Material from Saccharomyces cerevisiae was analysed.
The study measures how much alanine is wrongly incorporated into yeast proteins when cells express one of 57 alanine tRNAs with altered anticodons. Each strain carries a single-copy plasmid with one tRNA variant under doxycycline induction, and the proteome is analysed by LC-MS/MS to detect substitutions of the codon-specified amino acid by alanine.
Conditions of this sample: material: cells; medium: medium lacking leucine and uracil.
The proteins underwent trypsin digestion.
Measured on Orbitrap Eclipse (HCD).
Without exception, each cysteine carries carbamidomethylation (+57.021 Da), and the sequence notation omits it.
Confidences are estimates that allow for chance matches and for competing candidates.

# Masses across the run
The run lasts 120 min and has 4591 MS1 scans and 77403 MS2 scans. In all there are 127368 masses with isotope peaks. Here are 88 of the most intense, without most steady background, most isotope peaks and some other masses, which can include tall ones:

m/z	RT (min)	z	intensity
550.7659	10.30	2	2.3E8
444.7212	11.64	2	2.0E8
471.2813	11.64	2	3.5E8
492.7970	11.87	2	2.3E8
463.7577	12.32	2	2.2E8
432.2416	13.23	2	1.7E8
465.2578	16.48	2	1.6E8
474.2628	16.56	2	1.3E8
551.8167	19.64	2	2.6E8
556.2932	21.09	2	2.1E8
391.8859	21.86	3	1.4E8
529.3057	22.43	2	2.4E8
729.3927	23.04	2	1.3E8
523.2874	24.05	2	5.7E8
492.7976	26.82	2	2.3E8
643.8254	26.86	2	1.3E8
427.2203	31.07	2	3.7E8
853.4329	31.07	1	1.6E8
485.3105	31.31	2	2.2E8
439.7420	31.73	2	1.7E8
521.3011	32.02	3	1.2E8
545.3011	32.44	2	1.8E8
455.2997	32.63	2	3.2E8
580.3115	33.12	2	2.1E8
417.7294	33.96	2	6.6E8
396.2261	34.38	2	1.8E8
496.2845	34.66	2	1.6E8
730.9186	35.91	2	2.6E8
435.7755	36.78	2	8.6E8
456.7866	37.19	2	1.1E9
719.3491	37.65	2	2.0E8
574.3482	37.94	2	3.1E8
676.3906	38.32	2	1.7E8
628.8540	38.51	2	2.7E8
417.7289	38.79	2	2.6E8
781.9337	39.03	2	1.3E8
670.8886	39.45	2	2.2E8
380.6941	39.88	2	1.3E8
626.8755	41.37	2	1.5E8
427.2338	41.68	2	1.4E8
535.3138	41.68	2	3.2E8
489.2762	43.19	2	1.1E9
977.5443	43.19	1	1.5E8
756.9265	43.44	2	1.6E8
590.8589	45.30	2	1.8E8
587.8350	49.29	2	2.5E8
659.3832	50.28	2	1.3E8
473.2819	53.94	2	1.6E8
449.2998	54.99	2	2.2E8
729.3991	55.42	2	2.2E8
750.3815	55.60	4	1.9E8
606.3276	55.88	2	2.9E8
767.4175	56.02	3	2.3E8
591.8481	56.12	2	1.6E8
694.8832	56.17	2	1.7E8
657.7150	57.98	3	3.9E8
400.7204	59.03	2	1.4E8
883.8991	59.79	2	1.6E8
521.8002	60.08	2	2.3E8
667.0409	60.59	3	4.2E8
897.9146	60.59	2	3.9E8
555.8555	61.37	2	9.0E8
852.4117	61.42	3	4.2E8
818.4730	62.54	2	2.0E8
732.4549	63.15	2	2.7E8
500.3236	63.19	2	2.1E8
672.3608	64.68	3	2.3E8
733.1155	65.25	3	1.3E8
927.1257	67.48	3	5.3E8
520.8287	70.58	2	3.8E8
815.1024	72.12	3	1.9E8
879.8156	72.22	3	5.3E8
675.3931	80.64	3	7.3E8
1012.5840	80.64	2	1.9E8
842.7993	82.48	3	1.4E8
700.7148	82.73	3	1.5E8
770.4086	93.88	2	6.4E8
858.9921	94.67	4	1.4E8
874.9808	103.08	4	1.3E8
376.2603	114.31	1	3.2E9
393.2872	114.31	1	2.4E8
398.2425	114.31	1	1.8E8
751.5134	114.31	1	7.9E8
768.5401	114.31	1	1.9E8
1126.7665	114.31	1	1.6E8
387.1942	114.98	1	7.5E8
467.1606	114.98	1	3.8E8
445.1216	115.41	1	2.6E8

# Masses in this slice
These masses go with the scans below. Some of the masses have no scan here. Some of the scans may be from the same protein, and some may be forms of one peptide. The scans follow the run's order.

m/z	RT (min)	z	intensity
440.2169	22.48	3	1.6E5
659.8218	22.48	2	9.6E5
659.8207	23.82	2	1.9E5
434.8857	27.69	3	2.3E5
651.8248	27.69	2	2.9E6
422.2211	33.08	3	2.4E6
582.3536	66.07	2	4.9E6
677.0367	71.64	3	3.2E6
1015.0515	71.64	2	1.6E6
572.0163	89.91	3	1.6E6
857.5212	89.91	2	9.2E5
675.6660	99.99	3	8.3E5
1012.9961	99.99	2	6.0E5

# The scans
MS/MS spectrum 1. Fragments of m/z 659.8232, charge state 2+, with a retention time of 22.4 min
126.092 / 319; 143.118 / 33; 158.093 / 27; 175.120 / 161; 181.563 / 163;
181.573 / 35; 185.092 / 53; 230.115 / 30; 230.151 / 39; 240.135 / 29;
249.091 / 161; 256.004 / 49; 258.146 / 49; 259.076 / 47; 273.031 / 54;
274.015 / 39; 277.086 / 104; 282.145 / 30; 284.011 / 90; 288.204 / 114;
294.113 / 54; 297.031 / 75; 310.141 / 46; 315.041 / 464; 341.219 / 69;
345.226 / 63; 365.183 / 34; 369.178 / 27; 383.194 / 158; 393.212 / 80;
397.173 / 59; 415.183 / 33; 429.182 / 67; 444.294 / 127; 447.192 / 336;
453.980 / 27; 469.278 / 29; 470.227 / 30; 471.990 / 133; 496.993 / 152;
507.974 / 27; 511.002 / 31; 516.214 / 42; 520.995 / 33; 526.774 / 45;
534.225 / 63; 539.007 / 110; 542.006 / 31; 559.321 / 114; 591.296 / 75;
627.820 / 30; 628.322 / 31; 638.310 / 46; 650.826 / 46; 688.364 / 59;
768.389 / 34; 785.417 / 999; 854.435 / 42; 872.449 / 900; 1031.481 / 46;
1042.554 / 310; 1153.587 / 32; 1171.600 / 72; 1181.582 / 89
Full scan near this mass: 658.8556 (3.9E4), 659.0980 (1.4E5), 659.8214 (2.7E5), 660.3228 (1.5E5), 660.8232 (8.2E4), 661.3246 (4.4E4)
Peptide matches:
#1 M[Oxidation]EK[Acetyl]SPEDVK[Acetyl]R: 0.90
Labelled peaks:
126.092 / 319 "imm K(ac)-NH3"; 143.118 / 33 "imm K(ac)"; 158.093 / 27 "y1-NH3+"; 175.120 / 161 "y1+"; 181.563 / 163 "unknown";
181.573 / 35 "unknown"; 185.092 / 53 "int SP"; 230.115 / 30 "unknown"; 230.151 / 39 "int K[Acetyl]S-CO"; 240.135 / 29 "int K[Acetyl]S-H2O";
249.091 / 161 "a2+"; 256.004 / 49 "unknown"; 258.146 / 49 "int K[Acetyl]S"; 259.076 / 47 "b2-H2O+"; 273.031 / 54 "unknown";
274.015 / 39 "unknown"; 277.086 / 104 "b2+"; 282.145 / 30 "unknown"; 284.011 / 90 "unknown"; 288.204 / 114 "unknown";
294.113 / 54 "unknown"; 297.031 / 75 "unknown"; 310.141 / 46 "unknown"; 315.041 / 464 "unknown"; 341.219 / 69 "unknown";
345.226 / 63 "y2+"; 365.183 / 34 "unknown"; 369.178 / 27 "unknown"; 383.194 / 158 "b3-CH4SO+"; 393.212 / 80 "y6++";
397.173 / 59 "unknown"; 415.183 / 33 "unknown"; 429.182 / 67 "b3-H2O+"; 444.294 / 127 "y3+"; 447.192 / 336 "b3+";
453.980 / 27 "unknown"; 469.278 / 29 "unknown"; 470.227 / 30 "b4-CH4SO+"; 471.990 / 133 "unknown"; 496.993 / 152 "unknown";
507.974 / 27 "unknown"; 511.002 / 31 "unknown"; 516.214 / 42 "b4-H2O+"; 520.995 / 33 "unknown"; 526.774 / 45 "unknown";
534.225 / 63 "b4+"; 539.007 / 110 "unknown"; 542.006 / 31 "unknown"; 559.321 / 114 "y4+"; 591.296 / 75 "unknown";
627.820 / 30 "precursor-CH4SO++"; 628.322 / 31 "precursor-CH4SO++ iso1"; 638.310 / 46 "unknown"; 650.826 / 46 "unknown"; 688.364 / 59 "y5+";
768.389 / 34 "y6-NH3+"; 785.417 / 999 "y6+"; 854.435 / 42 "y7-H2O+"; 872.449 / 900 "y7+"; 1031.481 / 46 "unknown";
1042.554 / 310 "y8+"; 1153.587 / 32 "y9-H2O+"; 1171.600 / 72 "y9+"; 1181.582 / 89 "unknown"

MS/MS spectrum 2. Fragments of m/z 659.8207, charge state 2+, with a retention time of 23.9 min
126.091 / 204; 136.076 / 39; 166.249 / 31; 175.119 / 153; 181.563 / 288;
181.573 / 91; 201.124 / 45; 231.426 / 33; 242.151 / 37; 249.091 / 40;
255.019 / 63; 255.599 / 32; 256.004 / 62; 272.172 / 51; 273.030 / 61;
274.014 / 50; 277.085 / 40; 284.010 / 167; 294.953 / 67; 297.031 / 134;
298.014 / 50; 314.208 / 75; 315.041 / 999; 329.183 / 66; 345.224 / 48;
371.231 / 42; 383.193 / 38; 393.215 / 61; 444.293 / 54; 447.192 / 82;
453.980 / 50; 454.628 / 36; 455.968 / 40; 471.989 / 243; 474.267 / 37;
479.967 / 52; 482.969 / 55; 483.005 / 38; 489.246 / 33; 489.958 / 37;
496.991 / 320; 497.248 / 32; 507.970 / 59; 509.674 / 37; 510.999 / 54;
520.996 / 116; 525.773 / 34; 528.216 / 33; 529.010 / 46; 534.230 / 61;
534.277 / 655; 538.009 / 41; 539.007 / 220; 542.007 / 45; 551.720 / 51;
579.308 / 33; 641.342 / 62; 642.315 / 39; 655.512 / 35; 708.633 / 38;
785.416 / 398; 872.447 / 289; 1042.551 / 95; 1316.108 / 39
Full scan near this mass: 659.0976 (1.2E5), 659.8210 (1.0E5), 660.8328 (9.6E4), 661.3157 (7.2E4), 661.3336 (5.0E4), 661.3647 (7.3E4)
The same precursor as scan 1, but 2 min later. Recurring here: scan 1's b3+, y1+, y2+, y3+, y6+, y6++, y7+ and y8+.
Peptide matches:
#1 M[Oxidation]EK[Acetyl]SPEDVK[Acetyl]R: 0.90
Labelled peaks:
126.091 / 204 "imm K(ac)-NH3"; 136.076 / 39 "unknown"; 166.249 / 31 "unknown"; 175.119 / 153 "y1+"; 181.563 / 288 "unknown";
181.573 / 91 "unknown"; 201.124 / 45 "unknown"; 231.426 / 33 "unknown"; 242.151 / 37 "unknown"; 249.091 / 40 "a2+";
255.019 / 63 "unknown"; 255.599 / 32 "unknown"; 256.004 / 62 "unknown"; 272.172 / 51 "unknown"; 273.030 / 61 "unknown";
274.014 / 50 "unknown"; 277.085 / 40 "b2+"; 284.010 / 167 "unknown"; 294.953 / 67 "unknown"; 297.031 / 134 "unknown";
298.014 / 50 "unknown"; 314.208 / 75 "unknown"; 315.041 / 999 "unknown"; 329.183 / 66 "unknown"; 345.224 / 48 "y2+";
371.231 / 42 "unknown"; 383.193 / 38 "b3-CH4SO+"; 393.215 / 61 "y6++"; 444.293 / 54 "y3+"; 447.192 / 82 "b3+";
453.980 / 50 "unknown"; 454.628 / 36 "unknown"; 455.968 / 40 "unknown"; 471.989 / 243 "unknown"; 474.267 / 37 "unknown";
479.967 / 52 "unknown"; 482.969 / 55 "unknown"; 483.005 / 38 "unknown"; 489.246 / 33 "unknown"; 489.958 / 37 "unknown";
496.991 / 320 "unknown"; 497.248 / 32 "unknown"; 507.970 / 59 "unknown"; 509.674 / 37 "unknown"; 510.999 / 54 "unknown";
520.996 / 116 "unknown"; 525.773 / 34 "unknown"; 528.216 / 33 "unknown"; 529.010 / 46 "unknown"; 534.230 / 61 "unknown";
534.277 / 655 "unknown"; 538.009 / 41 "unknown"; 539.007 / 220 "unknown"; 542.007 / 45 "unknown"; 551.720 / 51 "unknown";
579.308 / 33 "unknown"; 641.342 / 62 "unknown"; 642.315 / 39 "unknown"; 655.512 / 35 "unknown"; 708.633 / 38 "unknown";
785.416 / 398 "y6+"; 872.447 / 289 "y7+"; 1042.551 / 95 "y8+"; 1316.108 / 39 "unknown"

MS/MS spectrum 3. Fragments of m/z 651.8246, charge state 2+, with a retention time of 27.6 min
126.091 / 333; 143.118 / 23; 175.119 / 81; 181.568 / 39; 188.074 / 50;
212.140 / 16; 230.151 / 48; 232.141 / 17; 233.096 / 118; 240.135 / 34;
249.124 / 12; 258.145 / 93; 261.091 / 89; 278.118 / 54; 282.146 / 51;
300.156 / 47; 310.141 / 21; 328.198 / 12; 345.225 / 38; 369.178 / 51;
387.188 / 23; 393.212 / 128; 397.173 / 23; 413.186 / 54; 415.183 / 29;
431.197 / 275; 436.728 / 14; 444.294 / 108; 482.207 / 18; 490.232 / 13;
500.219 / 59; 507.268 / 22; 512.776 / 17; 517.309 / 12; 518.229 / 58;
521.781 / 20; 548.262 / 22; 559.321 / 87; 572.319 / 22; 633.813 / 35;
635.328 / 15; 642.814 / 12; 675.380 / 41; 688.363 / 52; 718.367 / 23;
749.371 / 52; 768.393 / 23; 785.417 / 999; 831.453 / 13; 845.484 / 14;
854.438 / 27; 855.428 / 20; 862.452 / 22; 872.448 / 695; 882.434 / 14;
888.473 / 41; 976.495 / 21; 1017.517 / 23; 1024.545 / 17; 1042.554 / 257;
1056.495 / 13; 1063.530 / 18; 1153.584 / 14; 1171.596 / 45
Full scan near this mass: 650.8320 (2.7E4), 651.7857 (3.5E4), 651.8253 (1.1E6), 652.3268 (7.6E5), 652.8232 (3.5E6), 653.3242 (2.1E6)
Relative to scan 2, this peptide measures about 15.99 Da lighter. Recurring here: that scan's y1+, y2+, y3+, y6+, y6++, y7+ and y8+. Moved by the same mass: that scan's b2+ to 261.091, b3+ to 431.197.
Peptide matches:
#1 MEK[Acetyl]SPEDVK[Acetyl]R: 0.90
Labelled peaks:
126.091 / 333 "imm K(ac)-NH3"; 143.118 / 23 "imm K(ac)"; 175.119 / 81 "y1+"; 181.568 / 39 "unknown"; 188.074 / 50 "unknown";
212.140 / 16 "unknown"; 230.151 / 48 "int K[Acetyl]S-CO"; 232.141 / 17 "unknown"; 233.096 / 118 "a2+"; 240.135 / 34 "int K[Acetyl]S-H2O";
249.124 / 12 "unknown"; 258.145 / 93 "int K[Acetyl]S"; 261.091 / 89 "b2+"; 278.118 / 54 "unknown"; 282.146 / 51 "int EK[Acetyl]-H2O";
300.156 / 47 "int EK[Acetyl]"; 310.141 / 21 "unknown"; 328.198 / 12 "y2-NH3+"; 345.225 / 38 "y2+"; 369.178 / 51 "int EK[Acetyl]S-H2O";
387.188 / 23 "int EK[Acetyl]S"; 393.212 / 128 "y6++"; 397.173 / 23 "unknown"; 413.186 / 54 "b3-H2O+"; 415.183 / 29 "unknown";
431.197 / 275 "b3+"; 436.728 / 14 "y7++"; 444.294 / 108 "y3+"; 482.207 / 18 "unknown"; 490.232 / 13 "a4+";
500.219 / 59 "b4-H2O+"; 507.268 / 22 "unknown"; 512.776 / 17 "y8-H2O++"; 517.309 / 12 "unknown"; 518.229 / 58 "b4+";
521.781 / 20 "y8++"; 548.262 / 22 "unknown"; 559.321 / 87 "y4+"; 572.319 / 22 "unknown"; 633.813 / 35 "unknown";
635.328 / 15 "unknown"; 642.814 / 12 "precursor-H2O++"; 675.380 / 41 "unknown"; 688.363 / 52 "y5+"; 718.367 / 23 "unknown";
749.371 / 52 "unknown"; 768.393 / 23 "y6-NH3+"; 785.417 / 999 "y6+"; 831.453 / 13 "unknown"; 845.484 / 14 "unknown";
854.438 / 27 "y7-H2O+"; 855.428 / 20 "y7-NH3+"; 862.452 / 22 "unknown"; 872.448 / 695 "y7+"; 882.434 / 14 "unknown";
888.473 / 41 "unknown"; 976.495 / 21 "unknown"; 1017.517 / 23 "unknown"; 1024.545 / 17 "y8-H2O+"; 1042.554 / 257 "y8+";
1056.495 / 13 "unknown"; 1063.530 / 18 "unknown"; 1153.584 / 14 "y9-H2O+"; 1171.596 / 45 "y9+"

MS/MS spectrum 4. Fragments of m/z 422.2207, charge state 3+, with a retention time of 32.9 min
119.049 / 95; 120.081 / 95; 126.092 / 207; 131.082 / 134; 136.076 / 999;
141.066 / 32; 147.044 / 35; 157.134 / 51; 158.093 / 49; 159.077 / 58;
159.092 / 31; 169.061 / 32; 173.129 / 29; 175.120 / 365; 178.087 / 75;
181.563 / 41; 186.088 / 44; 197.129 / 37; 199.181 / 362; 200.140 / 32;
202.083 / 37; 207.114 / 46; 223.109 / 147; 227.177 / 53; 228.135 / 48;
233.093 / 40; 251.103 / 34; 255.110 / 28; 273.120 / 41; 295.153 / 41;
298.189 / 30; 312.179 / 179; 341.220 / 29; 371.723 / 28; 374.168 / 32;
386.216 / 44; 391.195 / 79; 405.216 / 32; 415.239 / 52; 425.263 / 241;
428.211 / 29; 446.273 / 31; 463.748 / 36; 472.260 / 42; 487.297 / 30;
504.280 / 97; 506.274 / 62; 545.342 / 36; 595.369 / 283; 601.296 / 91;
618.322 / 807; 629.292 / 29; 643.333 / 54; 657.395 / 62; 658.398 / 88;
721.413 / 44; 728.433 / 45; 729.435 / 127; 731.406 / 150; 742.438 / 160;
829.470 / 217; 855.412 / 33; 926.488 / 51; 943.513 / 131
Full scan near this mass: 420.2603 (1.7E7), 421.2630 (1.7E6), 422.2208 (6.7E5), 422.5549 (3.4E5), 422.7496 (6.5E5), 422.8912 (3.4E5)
Peptide matches:
#1 YSANSFK[Acetyl]LHR: 0.99
Labelled peaks:
119.049 / 95 "unknown"; 120.081 / 95 "imm F"; 126.092 / 207 "imm K(ac)-NH3"; 131.082 / 134 "int SA-CO"; 136.076 / 999 "imm Y";
141.066 / 32 "int SA-H2O"; 147.044 / 35 "unknown"; 157.134 / 51 "unknown"; 158.093 / 49 "y1-NH3+"; 159.077 / 58 "int SA";
159.092 / 31 "unknown"; 169.061 / 32 "unknown"; 173.129 / 29 "unknown"; 175.120 / 365 "y1+"; 178.087 / 75 "unknown";
181.563 / 41 "unknown"; 186.088 / 44 "int AN"; 197.129 / 37 "unknown"; 199.181 / 362 "unknown"; 200.140 / 32 "unknown";
202.083 / 37 "int NS"; 207.114 / 46 "unknown"; 223.109 / 147 "a2+"; 227.177 / 53 "unknown"; 228.135 / 48 "unknown";
233.093 / 40 "b2-H2O+"; 251.103 / 34 "b2+"; 255.110 / 28 "int SAN-H2O"; 273.120 / 41 "int SAN"; 295.153 / 41 "y2-NH3+";
298.189 / 30 "y4++"; 312.179 / 179 "y2+"; 341.220 / 29 "unknown"; 371.723 / 28 "y5++"; 374.168 / 32 "unknown";
386.216 / 44 "unknown"; 391.195 / 79 "unknown"; 405.216 / 32 "int SFK[Acetyl]"; 415.239 / 52 "y6++"; 425.263 / 241 "y3+";
428.211 / 29 "unknown"; 446.273 / 31 "unknown"; 463.748 / 36 "y7-NH3++"; 472.260 / 42 "y7++"; 487.297 / 30 "unknown";
504.280 / 97 "unknown"; 506.274 / 62 "unknown"; 545.342 / 36 "unknown"; 595.369 / 283 "y4+"; 601.296 / 91 "unknown";
618.322 / 807 "unknown"; 629.292 / 29 "unknown"; 643.333 / 54 "unknown"; 657.395 / 62 "unknown"; 658.398 / 88 "unknown";
721.413 / 44 "unknown"; 728.433 / 45 "unknown"; 729.435 / 127 "unknown"; 731.406 / 150 "unknown"; 742.438 / 160 "y5+";
829.470 / 217 "y6+"; 855.412 / 33 "unknown"; 926.488 / 51 "y7-NH3+"; 943.513 / 131 "y7+"

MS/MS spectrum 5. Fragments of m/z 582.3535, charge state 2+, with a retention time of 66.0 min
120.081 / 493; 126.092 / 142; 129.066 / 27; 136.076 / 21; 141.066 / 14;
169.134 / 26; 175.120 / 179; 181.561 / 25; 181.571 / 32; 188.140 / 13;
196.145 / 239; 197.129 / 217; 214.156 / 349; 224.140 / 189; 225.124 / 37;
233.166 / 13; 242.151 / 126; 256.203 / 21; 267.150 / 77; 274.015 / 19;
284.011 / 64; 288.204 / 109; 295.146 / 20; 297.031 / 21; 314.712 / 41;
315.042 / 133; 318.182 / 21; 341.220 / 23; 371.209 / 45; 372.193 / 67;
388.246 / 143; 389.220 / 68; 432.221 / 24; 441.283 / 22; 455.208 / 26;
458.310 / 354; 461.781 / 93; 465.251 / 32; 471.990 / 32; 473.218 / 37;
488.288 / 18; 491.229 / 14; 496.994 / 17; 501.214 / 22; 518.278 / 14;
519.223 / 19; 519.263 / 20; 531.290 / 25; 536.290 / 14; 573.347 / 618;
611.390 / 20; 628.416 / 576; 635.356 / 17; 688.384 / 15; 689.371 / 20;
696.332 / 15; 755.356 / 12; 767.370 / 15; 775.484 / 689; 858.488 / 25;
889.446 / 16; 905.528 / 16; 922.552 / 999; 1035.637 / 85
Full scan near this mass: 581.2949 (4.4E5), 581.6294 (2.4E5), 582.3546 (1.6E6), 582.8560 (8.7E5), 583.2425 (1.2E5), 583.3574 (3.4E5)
Peptide matches:
#1 QLFFK[Acetyl]K[Acetyl]IR: 0.90
Labelled peaks:
120.081 / 493 "imm F"; 126.092 / 142 "imm K(ac)-NH3"; 129.066 / 27 "unknown"; 136.076 / 21 "unknown"; 141.066 / 14 "unknown";
169.134 / 26 "unknown"; 175.120 / 179 "y1+"; 181.561 / 25 "unknown"; 181.571 / 32 "unknown"; 188.140 / 13 "unknown";
196.145 / 239 "unknown"; 197.129 / 217 "unknown"; 214.156 / 349 "a2+"; 224.140 / 189 "b2-H2O+"; 225.124 / 37 "b2-NH3+";
233.166 / 13 "unknown"; 242.151 / 126 "b2+"; 256.203 / 21 "unknown"; 267.150 / 77 "int FF-CO"; 274.015 / 19 "unknown";
284.011 / 64 "unknown"; 288.204 / 109 "y2+"; 295.146 / 20 "int FF"; 297.031 / 21 "unknown"; 314.712 / 41 "y4++";
315.042 / 133 "unknown"; 318.182 / 21 "int FK[Acetyl]"; 341.220 / 23 "int K[Acetyl]K[Acetyl]"; 371.209 / 45 "b3-H2O+"; 372.193 / 67 "b3-NH3+";
388.246 / 143 "y5++"; 389.220 / 68 "b3+"; 432.221 / 24 "unknown"; 441.283 / 22 "y3-NH3+"; 455.208 / 26 "unknown";
458.310 / 354 "y3+"; 461.781 / 93 "y6++"; 465.251 / 32 "int FFK[Acetyl]"; 471.990 / 32 "unknown"; 473.218 / 37 "unknown";
488.288 / 18 "int FK[Acetyl]K[Acetyl]"; 491.229 / 14 "unknown"; 496.994 / 17 "unknown"; 501.214 / 22 "unknown"; 518.278 / 14 "b4-H2O+";
519.223 / 19 "unknown"; 519.263 / 20 "b4-NH3+"; 531.290 / 25 "unknown"; 536.290 / 14 "b4+"; 573.347 / 618 "precursor-H2O++";
611.390 / 20 "y4-NH3+"; 628.416 / 576 "y4+"; 635.356 / 17 "int FFK[Acetyl]K[Acetyl]"; 688.384 / 15 "b5-H2O+"; 689.371 / 20 "b5-NH3+";
696.332 / 15 "unknown"; 755.356 / 12 "unknown"; 767.370 / 15 "unknown"; 775.484 / 689 "y5+"; 858.488 / 25 "b6-H2O+";
889.446 / 16 "unknown"; 905.528 / 16 "y6-NH3+"; 922.552 / 999 "y6+"; 1035.637 / 85 "y7+"

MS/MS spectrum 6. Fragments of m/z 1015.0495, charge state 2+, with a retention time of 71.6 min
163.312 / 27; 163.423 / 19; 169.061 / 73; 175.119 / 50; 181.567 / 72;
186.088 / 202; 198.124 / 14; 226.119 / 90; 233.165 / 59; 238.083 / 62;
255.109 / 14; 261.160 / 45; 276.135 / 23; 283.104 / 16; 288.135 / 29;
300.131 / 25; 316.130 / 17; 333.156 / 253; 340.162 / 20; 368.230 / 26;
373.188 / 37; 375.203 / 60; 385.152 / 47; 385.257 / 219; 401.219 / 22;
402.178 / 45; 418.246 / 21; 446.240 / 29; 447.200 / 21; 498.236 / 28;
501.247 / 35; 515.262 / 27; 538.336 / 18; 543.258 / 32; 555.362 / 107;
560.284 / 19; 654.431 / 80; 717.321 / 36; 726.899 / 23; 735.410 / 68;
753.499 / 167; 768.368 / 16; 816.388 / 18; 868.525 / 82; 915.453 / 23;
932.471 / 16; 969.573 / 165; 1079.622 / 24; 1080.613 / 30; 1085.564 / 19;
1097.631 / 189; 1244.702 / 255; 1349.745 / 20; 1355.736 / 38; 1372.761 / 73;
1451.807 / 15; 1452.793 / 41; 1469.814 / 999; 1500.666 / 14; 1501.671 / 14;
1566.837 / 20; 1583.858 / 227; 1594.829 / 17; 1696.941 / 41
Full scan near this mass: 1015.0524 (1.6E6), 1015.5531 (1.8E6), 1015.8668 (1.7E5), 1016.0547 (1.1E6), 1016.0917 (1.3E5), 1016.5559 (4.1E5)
Peptide matches:
#1 GQFLNPQFQTDVVK[Acetyl]PLR: 0.99
Labelled peaks:
163.312 / 27 "unknown"; 163.423 / 19 "unknown"; 169.061 / 73 "b2-NH3+"; 175.119 / 50 "y1+"; 181.567 / 72 "unknown";
186.088 / 202 "b2+"; 198.124 / 14 "int PQ-CO"; 226.119 / 90 "int PQ"; 233.165 / 59 "int FL-CO"; 238.083 / 62 "unknown";
255.109 / 14 "unknown"; 261.160 / 45 "int FL"; 276.135 / 23 "int QF"; 283.104 / 16 "unknown"; 288.135 / 29 "unknown";
300.131 / 25 "unknown"; 316.130 / 17 "b3-NH3+"; 333.156 / 253 "b3+"; 340.162 / 20 "int NPQ"; 368.230 / 26 "y3-NH3+";
373.188 / 37 "int PQF"; 375.203 / 60 "int FLN"; 385.152 / 47 "unknown"; 385.257 / 219 "y3+"; 401.219 / 22 "unknown";
402.178 / 45 "unknown"; 418.246 / 21 "a4+"; 446.240 / 29 "b4+"; 447.200 / 21 "unknown"; 498.236 / 28 "unknown";
501.247 / 35 "int PQFQ"; 515.262 / 27 "unknown"; 538.336 / 18 "y4-NH3+"; 543.258 / 32 "b5-NH3+"; 555.362 / 107 "y4+";
560.284 / 19 "b5+"; 654.431 / 80 "y5+"; 717.321 / 36 "int PQFQTD"; 726.899 / 23 "y12-NH3++"; 735.410 / 68 "y12++";
753.499 / 167 "y6+"; 768.368 / 16 "b7-NH3+"; 816.388 / 18 "unknown"; 868.525 / 82 "y7+"; 915.453 / 23 "unknown";
932.471 / 16 "b8+"; 969.573 / 165 "y8+"; 1079.622 / 24 "y9-H2O+"; 1080.613 / 30 "y9-NH3+"; 1085.564 / 19 "unknown";
1097.631 / 189 "y9+"; 1244.702 / 255 "y10+"; 1349.745 / 20 "unknown"; 1355.736 / 38 "y11-NH3+"; 1372.761 / 73 "y11+";
1451.807 / 15 "y12-H2O+"; 1452.793 / 41 "y12-NH3+"; 1469.814 / 999 "y12+"; 1500.666 / 14 "unknown"; 1501.671 / 14 "unknown";
1566.837 / 20 "y13-NH3+"; 1583.858 / 227 "y13+"; 1594.829 / 17 "unknown"; 1696.941 / 41 "y14+"

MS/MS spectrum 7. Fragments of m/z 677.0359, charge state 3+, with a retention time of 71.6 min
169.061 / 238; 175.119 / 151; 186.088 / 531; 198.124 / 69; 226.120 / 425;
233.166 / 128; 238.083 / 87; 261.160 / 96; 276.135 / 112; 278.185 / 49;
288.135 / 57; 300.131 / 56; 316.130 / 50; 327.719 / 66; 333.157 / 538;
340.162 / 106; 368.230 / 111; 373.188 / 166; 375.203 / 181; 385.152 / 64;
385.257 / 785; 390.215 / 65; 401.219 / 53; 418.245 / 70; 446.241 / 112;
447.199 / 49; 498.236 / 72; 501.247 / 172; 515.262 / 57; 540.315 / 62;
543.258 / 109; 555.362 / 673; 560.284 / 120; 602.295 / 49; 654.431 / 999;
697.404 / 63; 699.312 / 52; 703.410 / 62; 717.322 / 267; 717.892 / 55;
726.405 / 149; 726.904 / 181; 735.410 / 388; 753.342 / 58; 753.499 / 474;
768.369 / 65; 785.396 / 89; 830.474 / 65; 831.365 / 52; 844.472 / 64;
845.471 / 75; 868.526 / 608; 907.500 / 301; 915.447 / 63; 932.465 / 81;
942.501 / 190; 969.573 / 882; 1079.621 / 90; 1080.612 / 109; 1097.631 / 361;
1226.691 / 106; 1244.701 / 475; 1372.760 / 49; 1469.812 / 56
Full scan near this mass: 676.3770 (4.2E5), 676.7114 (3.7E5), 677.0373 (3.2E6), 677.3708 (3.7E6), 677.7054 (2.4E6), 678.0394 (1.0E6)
Same neutral mass as scan 6, at another charge and at about the same time. The peaks in common include that scan's y6+, y7+, y8+, y9+, y10+, y11+, y12+ and y12++.
Peptide matches:
#1 GQFLNPQFQTDVVK[Acetyl]PLR: 0.99
Labelled peaks:
169.061 / 238 "b2-NH3+"; 175.119 / 151 "y1+"; 186.088 / 531 "b2+"; 198.124 / 69 "int PQ-CO"; 226.120 / 425 "int PQ";
233.166 / 128 "int FL-CO"; 238.083 / 87 "unknown"; 261.160 / 96 "int FL"; 276.135 / 112 "int QF"; 278.185 / 49 "y4++";
288.135 / 57 "unknown"; 300.131 / 56 "unknown"; 316.130 / 50 "b3-NH3+"; 327.719 / 66 "y5++"; 333.157 / 538 "b3+";
340.162 / 106 "int NPQ"; 368.230 / 111 "y3-NH3+"; 373.188 / 166 "int PQF"; 375.203 / 181 "int FLN"; 385.152 / 64 "unknown";
385.257 / 785 "y3+"; 390.215 / 65 "unknown"; 401.219 / 53 "unknown"; 418.245 / 70 "a4+"; 446.241 / 112 "b4+";
447.199 / 49 "unknown"; 498.236 / 72 "unknown"; 501.247 / 172 "int PQFQ"; 515.262 / 57 "unknown"; 540.315 / 62 "y9-H2O++";
543.258 / 109 "b5-NH3+"; 555.362 / 673 "y4+"; 560.284 / 120 "b5+"; 602.295 / 49 "int PQFQT"; 654.431 / 999 "y5+";
697.404 / 63 "unknown"; 699.312 / 52 "unknown"; 703.410 / 62 "unknown"; 717.322 / 267 "int PQFQTD"; 717.892 / 55 "unknown";
726.405 / 149 "y12-H2O++"; 726.904 / 181 "y12-NH3++"; 735.410 / 388 "y12++"; 753.342 / 58 "unknown"; 753.499 / 474 "y6+";
768.369 / 65 "b7-NH3+"; 785.396 / 89 "b7+"; 830.474 / 65 "unknown"; 831.365 / 52 "unknown"; 844.472 / 64 "unknown";
845.471 / 75 "unknown"; 868.526 / 608 "y7+"; 907.500 / 301 "unknown"; 915.447 / 63 "unknown"; 932.465 / 81 "b8+";
942.501 / 190 "unknown"; 969.573 / 882 "y8+"; 1079.621 / 90 "y9-H2O+"; 1080.612 / 109 "y9-NH3+"; 1097.631 / 361 "y9+";
1226.691 / 106 "y10-H2O+"; 1244.701 / 475 "y10+"; 1372.760 / 49 "y11+"; 1469.812 / 56 "y12+"

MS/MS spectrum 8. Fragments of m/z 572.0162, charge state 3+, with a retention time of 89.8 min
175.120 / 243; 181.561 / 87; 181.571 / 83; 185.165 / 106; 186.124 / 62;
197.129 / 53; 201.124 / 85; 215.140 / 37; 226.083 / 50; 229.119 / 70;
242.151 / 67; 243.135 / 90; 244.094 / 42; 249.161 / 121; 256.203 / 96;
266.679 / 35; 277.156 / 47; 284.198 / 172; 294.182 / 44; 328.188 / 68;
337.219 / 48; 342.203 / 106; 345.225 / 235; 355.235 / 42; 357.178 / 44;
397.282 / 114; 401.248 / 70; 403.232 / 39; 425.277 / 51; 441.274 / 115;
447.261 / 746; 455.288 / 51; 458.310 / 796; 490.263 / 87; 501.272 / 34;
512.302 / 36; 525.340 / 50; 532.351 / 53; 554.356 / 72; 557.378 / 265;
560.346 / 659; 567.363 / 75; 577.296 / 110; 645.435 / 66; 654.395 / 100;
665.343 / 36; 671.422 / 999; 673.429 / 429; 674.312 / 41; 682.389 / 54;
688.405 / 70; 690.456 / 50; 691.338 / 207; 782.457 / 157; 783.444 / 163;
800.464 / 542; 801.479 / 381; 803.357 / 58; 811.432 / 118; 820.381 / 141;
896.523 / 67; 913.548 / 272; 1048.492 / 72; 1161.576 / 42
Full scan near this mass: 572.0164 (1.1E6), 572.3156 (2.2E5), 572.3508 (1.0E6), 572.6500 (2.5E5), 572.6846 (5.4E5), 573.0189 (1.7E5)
Peptide matches:
#1 YIK[Acetyl]ILQLENVLK[Acetyl]R: 0.85
Labelled peaks:
175.120 / 243 "y1+"; 181.561 / 87 "unknown"; 181.571 / 83 "unknown"; 185.165 / 106 "unknown"; 186.124 / 62 "unknown";
197.129 / 53 "unknown"; 201.124 / 85 "unknown"; 215.140 / 37 "int LE-CO"; 226.083 / 50 "int EN-H2O"; 229.119 / 70 "unknown";
242.151 / 67 "int LQ"; 243.135 / 90 "int LE"; 244.094 / 42 "int EN"; 249.161 / 121 "a2+"; 256.203 / 96 "int IK[Acetyl]-CO";
266.679 / 35 "unknown"; 277.156 / 47 "b2+"; 284.198 / 172 "int IK[Acetyl]"; 294.182 / 44 "unknown"; 328.188 / 68 "unknown";
337.219 / 48 "b5++"; 342.203 / 106 "unknown"; 345.225 / 235 "y2+"; 355.235 / 42 "int ILQ"; 357.178 / 44 "int LEN";
397.282 / 114 "int IK[Acetyl]I"; 401.248 / 70 "b6++"; 403.232 / 39 "unknown"; 425.277 / 51 "unknown"; 441.274 / 115 "unknown";
447.261 / 746 "b3+"; 455.288 / 51 "unknown"; 458.310 / 796 "y3+"; 490.263 / 87 "unknown"; 501.272 / 34 "unknown";
512.302 / 36 "y8-H2O++"; 525.340 / 50 "int K[Acetyl]ILQ"; 532.351 / 53 "a4+"; 554.356 / 72 "unknown"; 557.378 / 265 "y4+";
560.346 / 659 "b4+"; 567.363 / 75 "unknown"; 577.296 / 110 "unknown"; 645.435 / 66 "a5+"; 654.395 / 100 "y5-NH3+";
665.343 / 36 "unknown"; 671.422 / 999 "y5+"; 673.429 / 429 "b5+"; 674.312 / 41 "unknown"; 682.389 / 54 "unknown";
688.405 / 70 "unknown"; 690.456 / 50 "unknown"; 691.338 / 207 "unknown"; 782.457 / 157 "y6-H2O+"; 783.444 / 163 "y6-NH3+";
800.464 / 542 "y6+"; 801.479 / 381 "unknown"; 803.357 / 58 "unknown"; 811.432 / 118 "unknown"; 820.381 / 141 "unknown";
896.523 / 67 "y7-NH3+"; 913.548 / 272 "y7+"; 1048.492 / 72 "unknown"; 1161.576 / 42 "unknown"

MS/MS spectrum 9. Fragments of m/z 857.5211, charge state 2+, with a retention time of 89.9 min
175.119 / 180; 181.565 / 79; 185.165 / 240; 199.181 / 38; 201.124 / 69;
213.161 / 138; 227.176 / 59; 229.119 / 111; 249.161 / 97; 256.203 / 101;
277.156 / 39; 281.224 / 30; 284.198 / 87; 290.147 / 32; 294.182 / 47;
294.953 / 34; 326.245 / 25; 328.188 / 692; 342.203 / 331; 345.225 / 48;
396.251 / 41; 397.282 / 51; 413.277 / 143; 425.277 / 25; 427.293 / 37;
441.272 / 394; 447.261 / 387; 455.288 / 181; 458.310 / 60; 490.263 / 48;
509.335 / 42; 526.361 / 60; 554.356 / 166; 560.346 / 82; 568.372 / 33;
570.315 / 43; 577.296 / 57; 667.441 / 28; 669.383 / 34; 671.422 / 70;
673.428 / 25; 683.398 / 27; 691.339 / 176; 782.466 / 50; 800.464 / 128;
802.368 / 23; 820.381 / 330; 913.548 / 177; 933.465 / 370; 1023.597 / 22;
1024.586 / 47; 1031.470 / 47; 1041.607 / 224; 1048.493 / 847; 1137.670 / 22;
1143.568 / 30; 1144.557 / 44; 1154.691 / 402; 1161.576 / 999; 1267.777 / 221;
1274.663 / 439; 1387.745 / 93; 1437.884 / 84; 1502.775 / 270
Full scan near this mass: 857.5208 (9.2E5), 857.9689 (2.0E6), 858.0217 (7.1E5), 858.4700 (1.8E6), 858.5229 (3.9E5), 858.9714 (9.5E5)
Same neutral mass as scan 8, in a different charge state and at about the same time. Shared peaks include scan 8's b4+, b5+, y1+, y2+, y3+, y5+, y6+ and y7+.
Peptide matches:
#1 YIK[Acetyl]ILQLENVLK[Acetyl]R: 0.90
Labelled peaks:
175.119 / 180 "y1+"; 181.565 / 79 "unknown"; 185.165 / 240 "unknown"; 199.181 / 38 "unknown"; 201.124 / 69 "unknown";
213.161 / 138 "unknown"; 227.176 / 59 "unknown"; 229.119 / 111 "unknown"; 249.161 / 97 "a2+"; 256.203 / 101 "unknown";
277.156 / 39 "b2+"; 281.224 / 30 "unknown"; 284.198 / 87 "unknown"; 290.147 / 32 "unknown"; 294.182 / 47 "unknown";
294.953 / 34 "unknown"; 326.245 / 25 "unknown"; 328.188 / 692 "unknown"; 342.203 / 331 "unknown"; 345.225 / 48 "y2+";
396.251 / 41 "unknown"; 397.282 / 51 "int IK[Acetyl]I"; 413.277 / 143 "unknown"; 425.277 / 25 "unknown"; 427.293 / 37 "unknown";
441.272 / 394 "unknown"; 447.261 / 387 "b3+"; 455.288 / 181 "unknown"; 458.310 / 60 "y3+"; 490.263 / 48 "unknown";
509.335 / 42 "unknown"; 526.361 / 60 "unknown"; 554.356 / 166 "unknown"; 560.346 / 82 "b4+"; 568.372 / 33 "unknown";
570.315 / 43 "unknown"; 577.296 / 57 "unknown"; 667.441 / 28 "unknown"; 669.383 / 34 "unknown"; 671.422 / 70 "y5+";
673.428 / 25 "b5+"; 683.398 / 27 "unknown"; 691.339 / 176 "unknown"; 782.466 / 50 "unknown"; 800.464 / 128 "y6+";
802.368 / 23 "unknown"; 820.381 / 330 "unknown"; 913.548 / 177 "y7+"; 933.465 / 370 "unknown"; 1023.597 / 22 "y8-H2O+";
1024.586 / 47 "y8-NH3+"; 1031.470 / 47 "unknown"; 1041.607 / 224 "y8+"; 1048.493 / 847 "unknown"; 1137.670 / 22 "y9-NH3+";
1143.568 / 30 "unknown"; 1144.557 / 44 "unknown"; 1154.691 / 402 "y9+"; 1161.576 / 999 "unknown"; 1267.777 / 221 "y10+";
1274.663 / 439 "unknown"; 1387.745 / 93 "unknown"; 1437.884 / 84 "y11+"; 1502.775 / 270 "unknown"

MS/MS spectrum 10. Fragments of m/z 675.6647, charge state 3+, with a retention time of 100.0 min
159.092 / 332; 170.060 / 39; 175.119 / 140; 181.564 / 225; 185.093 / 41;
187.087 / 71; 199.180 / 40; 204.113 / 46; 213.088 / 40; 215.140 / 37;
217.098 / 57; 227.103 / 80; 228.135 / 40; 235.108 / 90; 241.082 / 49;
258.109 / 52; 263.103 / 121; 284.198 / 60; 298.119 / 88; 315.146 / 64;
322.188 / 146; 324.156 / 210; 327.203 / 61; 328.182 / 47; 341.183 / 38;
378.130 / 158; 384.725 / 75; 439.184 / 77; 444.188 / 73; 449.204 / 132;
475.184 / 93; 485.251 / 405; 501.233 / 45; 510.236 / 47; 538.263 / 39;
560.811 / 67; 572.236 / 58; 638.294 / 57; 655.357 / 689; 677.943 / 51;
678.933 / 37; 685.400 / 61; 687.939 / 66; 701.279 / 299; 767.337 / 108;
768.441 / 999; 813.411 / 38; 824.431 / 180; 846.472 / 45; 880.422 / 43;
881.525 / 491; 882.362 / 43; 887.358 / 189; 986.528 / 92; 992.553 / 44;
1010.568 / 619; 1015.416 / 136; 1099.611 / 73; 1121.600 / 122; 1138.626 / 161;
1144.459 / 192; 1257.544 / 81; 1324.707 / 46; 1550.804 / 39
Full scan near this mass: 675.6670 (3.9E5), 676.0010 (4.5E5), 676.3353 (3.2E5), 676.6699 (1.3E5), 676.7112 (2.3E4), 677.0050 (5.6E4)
Peptide matches:
#1 FDDPPEWQEIIK[Acetyl]YFR: 0.99
Labelled peaks:
159.092 / 332 "imm W"; 170.060 / 39 "unknown"; 175.119 / 140 "y1+"; 181.564 / 225 "unknown"; 185.093 / 41 "int DP-CO";
187.087 / 71 "unknown"; 199.180 / 40 "unknown"; 204.113 / 46 "unknown"; 213.088 / 40 "int DP"; 215.140 / 37 "unknown";
217.098 / 57 "unknown"; 227.103 / 80 "int PE"; 228.135 / 40 "unknown"; 235.108 / 90 "a2+"; 241.082 / 49 "unknown";
258.109 / 52 "int QE"; 263.103 / 121 "b2+"; 284.198 / 60 "int IK[Acetyl]"; 298.119 / 88 "unknown"; 315.146 / 64 "int WQ";
322.188 / 146 "y2+"; 324.156 / 210 "int PPE"; 327.203 / 61 "unknown"; 328.182 / 47 "y4++"; 341.183 / 38 "unknown";
378.130 / 158 "b3+"; 384.725 / 75 "y5++"; 439.184 / 77 "int DPPE"; 444.188 / 73 "int EWQ"; 449.204 / 132 "unknown";
475.184 / 93 "b4+"; 485.251 / 405 "y3+"; 501.233 / 45 "unknown"; 510.236 / 47 "int PPEW"; 538.263 / 39 "unknown";
560.811 / 67 "y8-H2O++"; 572.236 / 58 "b5+"; 638.294 / 57 "int PPEWQ"; 655.357 / 689 "y4+"; 677.943 / 51 "unknown";
678.933 / 37 "unknown"; 685.400 / 61 "unknown"; 687.939 / 66 "unknown"; 701.279 / 299 "b6+"; 767.337 / 108 "int PPEWQE";
768.441 / 999 "y5+"; 813.411 / 38 "unknown"; 824.431 / 180 "y12++"; 846.472 / 45 "unknown"; 880.422 / 43 "unknown";
881.525 / 491 "y6+"; 882.362 / 43 "unknown"; 887.358 / 189 "b7+"; 986.528 / 92 "unknown"; 992.553 / 44 "y7-H2O+";
1010.568 / 619 "y7+"; 1015.416 / 136 "b8+"; 1099.611 / 73 "unknown"; 1121.600 / 122 "y8-NH3+"; 1138.626 / 161 "y8+";
1144.459 / 192 "b9+"; 1257.544 / 81 "b10+"; 1324.707 / 46 "y9+"; 1550.804 / 39 "y11+"

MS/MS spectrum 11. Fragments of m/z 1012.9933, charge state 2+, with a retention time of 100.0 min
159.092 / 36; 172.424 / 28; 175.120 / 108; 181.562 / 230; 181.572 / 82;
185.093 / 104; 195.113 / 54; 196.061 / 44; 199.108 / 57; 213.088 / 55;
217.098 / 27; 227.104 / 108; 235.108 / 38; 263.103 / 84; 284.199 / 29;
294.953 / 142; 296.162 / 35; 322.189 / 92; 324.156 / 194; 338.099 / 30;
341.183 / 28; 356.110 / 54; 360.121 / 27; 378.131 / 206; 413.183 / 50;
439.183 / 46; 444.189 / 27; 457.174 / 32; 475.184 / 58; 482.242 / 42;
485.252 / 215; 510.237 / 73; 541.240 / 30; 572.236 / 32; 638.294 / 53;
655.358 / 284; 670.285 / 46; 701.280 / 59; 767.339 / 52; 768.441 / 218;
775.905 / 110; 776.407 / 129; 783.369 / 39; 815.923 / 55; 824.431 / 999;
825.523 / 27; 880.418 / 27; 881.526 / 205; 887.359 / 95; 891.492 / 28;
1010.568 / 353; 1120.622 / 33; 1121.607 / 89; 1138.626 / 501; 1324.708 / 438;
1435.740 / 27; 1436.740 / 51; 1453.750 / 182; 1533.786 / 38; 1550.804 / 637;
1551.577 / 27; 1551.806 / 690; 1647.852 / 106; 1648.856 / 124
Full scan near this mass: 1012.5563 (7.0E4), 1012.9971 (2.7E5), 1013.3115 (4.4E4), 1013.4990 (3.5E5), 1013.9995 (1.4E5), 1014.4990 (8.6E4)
Same neutral mass as scan 10, at another charge and at about the same time. Recurring here: that scan's y4+, y5+, y6+, y7+, y8+, y9+, y11+ and y12++.
Peptide matches:
#1 FDDPPEWQEIIK[Acetyl]YFR: 0.99
Labelled peaks:
159.092 / 36 "imm W"; 172.424 / 28 "unknown"; 175.120 / 108 "y1+"; 181.562 / 230 "unknown"; 181.572 / 82 "unknown";
185.093 / 104 "int DP-CO"; 195.113 / 54 "int PP"; 196.061 / 44 "unknown"; 199.108 / 57 "int PE-CO"; 213.088 / 55 "int DP";
217.098 / 27 "unknown"; 227.104 / 108 "int PE"; 235.108 / 38 "a2+"; 263.103 / 84 "b2+"; 284.199 / 29 "int IK[Acetyl]";
294.953 / 142 "unknown"; 296.162 / 35 "unknown"; 322.189 / 92 "y2+"; 324.156 / 194 "int PPE"; 338.099 / 30 "unknown";
341.183 / 28 "unknown"; 356.110 / 54 "unknown"; 360.121 / 27 "b3-H2O+"; 378.131 / 206 "b3+"; 413.183 / 50 "int PEW";
439.183 / 46 "int DPPE"; 444.189 / 27 "int EWQ"; 457.174 / 32 "b4-H2O+"; 475.184 / 58 "b4+"; 482.242 / 42 "unknown";
485.252 / 215 "y3+"; 510.237 / 73 "int PPEW"; 541.240 / 30 "int PEWQ"; 572.236 / 32 "b5+"; 638.294 / 53 "int PPEWQ";
655.358 / 284 "y4+"; 670.285 / 46 "int PEWQE"; 701.280 / 59 "b6+"; 767.339 / 52 "int PPEWQE"; 768.441 / 218 "y5+";
775.905 / 110 "y11++"; 776.407 / 129 "y11++ iso1"; 783.369 / 39 "int PEWQEI"; 815.923 / 55 "y12-NH3++"; 824.431 / 999 "y12++";
825.523 / 27 "unknown"; 880.418 / 27 "unknown"; 881.526 / 205 "y6+"; 887.359 / 95 "b7+"; 891.492 / 28 "unknown";
1010.568 / 353 "y7+"; 1120.622 / 33 "y8-H2O+"; 1121.607 / 89 "y8-NH3+"; 1138.626 / 501 "y8+"; 1324.708 / 438 "y9+";
1435.740 / 27 "y10-H2O+"; 1436.740 / 51 "unknown"; 1453.750 / 182 "y10+"; 1533.786 / 38 "y11-NH3+"; 1550.804 / 637 "y11+";
1551.577 / 27 "unknown"; 1551.806 / 690 "y11+ iso1"; 1647.852 / 106 "y12+"; 1648.856 / 124 "y12+ iso1"

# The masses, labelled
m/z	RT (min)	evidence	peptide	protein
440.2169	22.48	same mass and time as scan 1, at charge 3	M[Oxidation]EK[Acetyl]SPEDVK[Acetyl]R	RLI1
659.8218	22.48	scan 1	M[Oxidation]EK[Acetyl]SPEDVK[Acetyl]R	RLI1
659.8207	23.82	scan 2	M[Oxidation]EK[Acetyl]SPEDVK[Acetyl]R	RLI1
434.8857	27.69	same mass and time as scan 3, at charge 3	MEK[Acetyl]SPEDVK[Acetyl]R	RLI1
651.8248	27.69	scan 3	MEK[Acetyl]SPEDVK[Acetyl]R	RLI1
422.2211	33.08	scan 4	YSANSFK[Acetyl]LHR	RLI1
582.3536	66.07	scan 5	QLFFK[Acetyl]K[Acetyl]IR	RLI1
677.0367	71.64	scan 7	GQFLNPQFQTDVVK[Acetyl]PLR	RLI1
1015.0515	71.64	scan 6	GQFLNPQFQTDVVK[Acetyl]PLR	RLI1
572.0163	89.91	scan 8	YIK[Acetyl]ILQLENVLK[Acetyl]R	RLI1
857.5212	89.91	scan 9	YIK[Acetyl]ILQLENVLK[Acetyl]R	RLI1
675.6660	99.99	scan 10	FDDPPEWQEIIK[Acetyl]YFR	RLI1
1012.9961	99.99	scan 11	FDDPPEWQEIIK[Acetyl]YFR	RLI1

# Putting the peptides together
- Scans 1, 2, 3, 4, 5, 6, 7, 8, 9, 10 and 11: 6 peptides of Translation initiation factor RLI1 (RLI1, Q03195). These scans cover residues 87-96, 134-148, 195-217 and 432-456 of its 608 residues.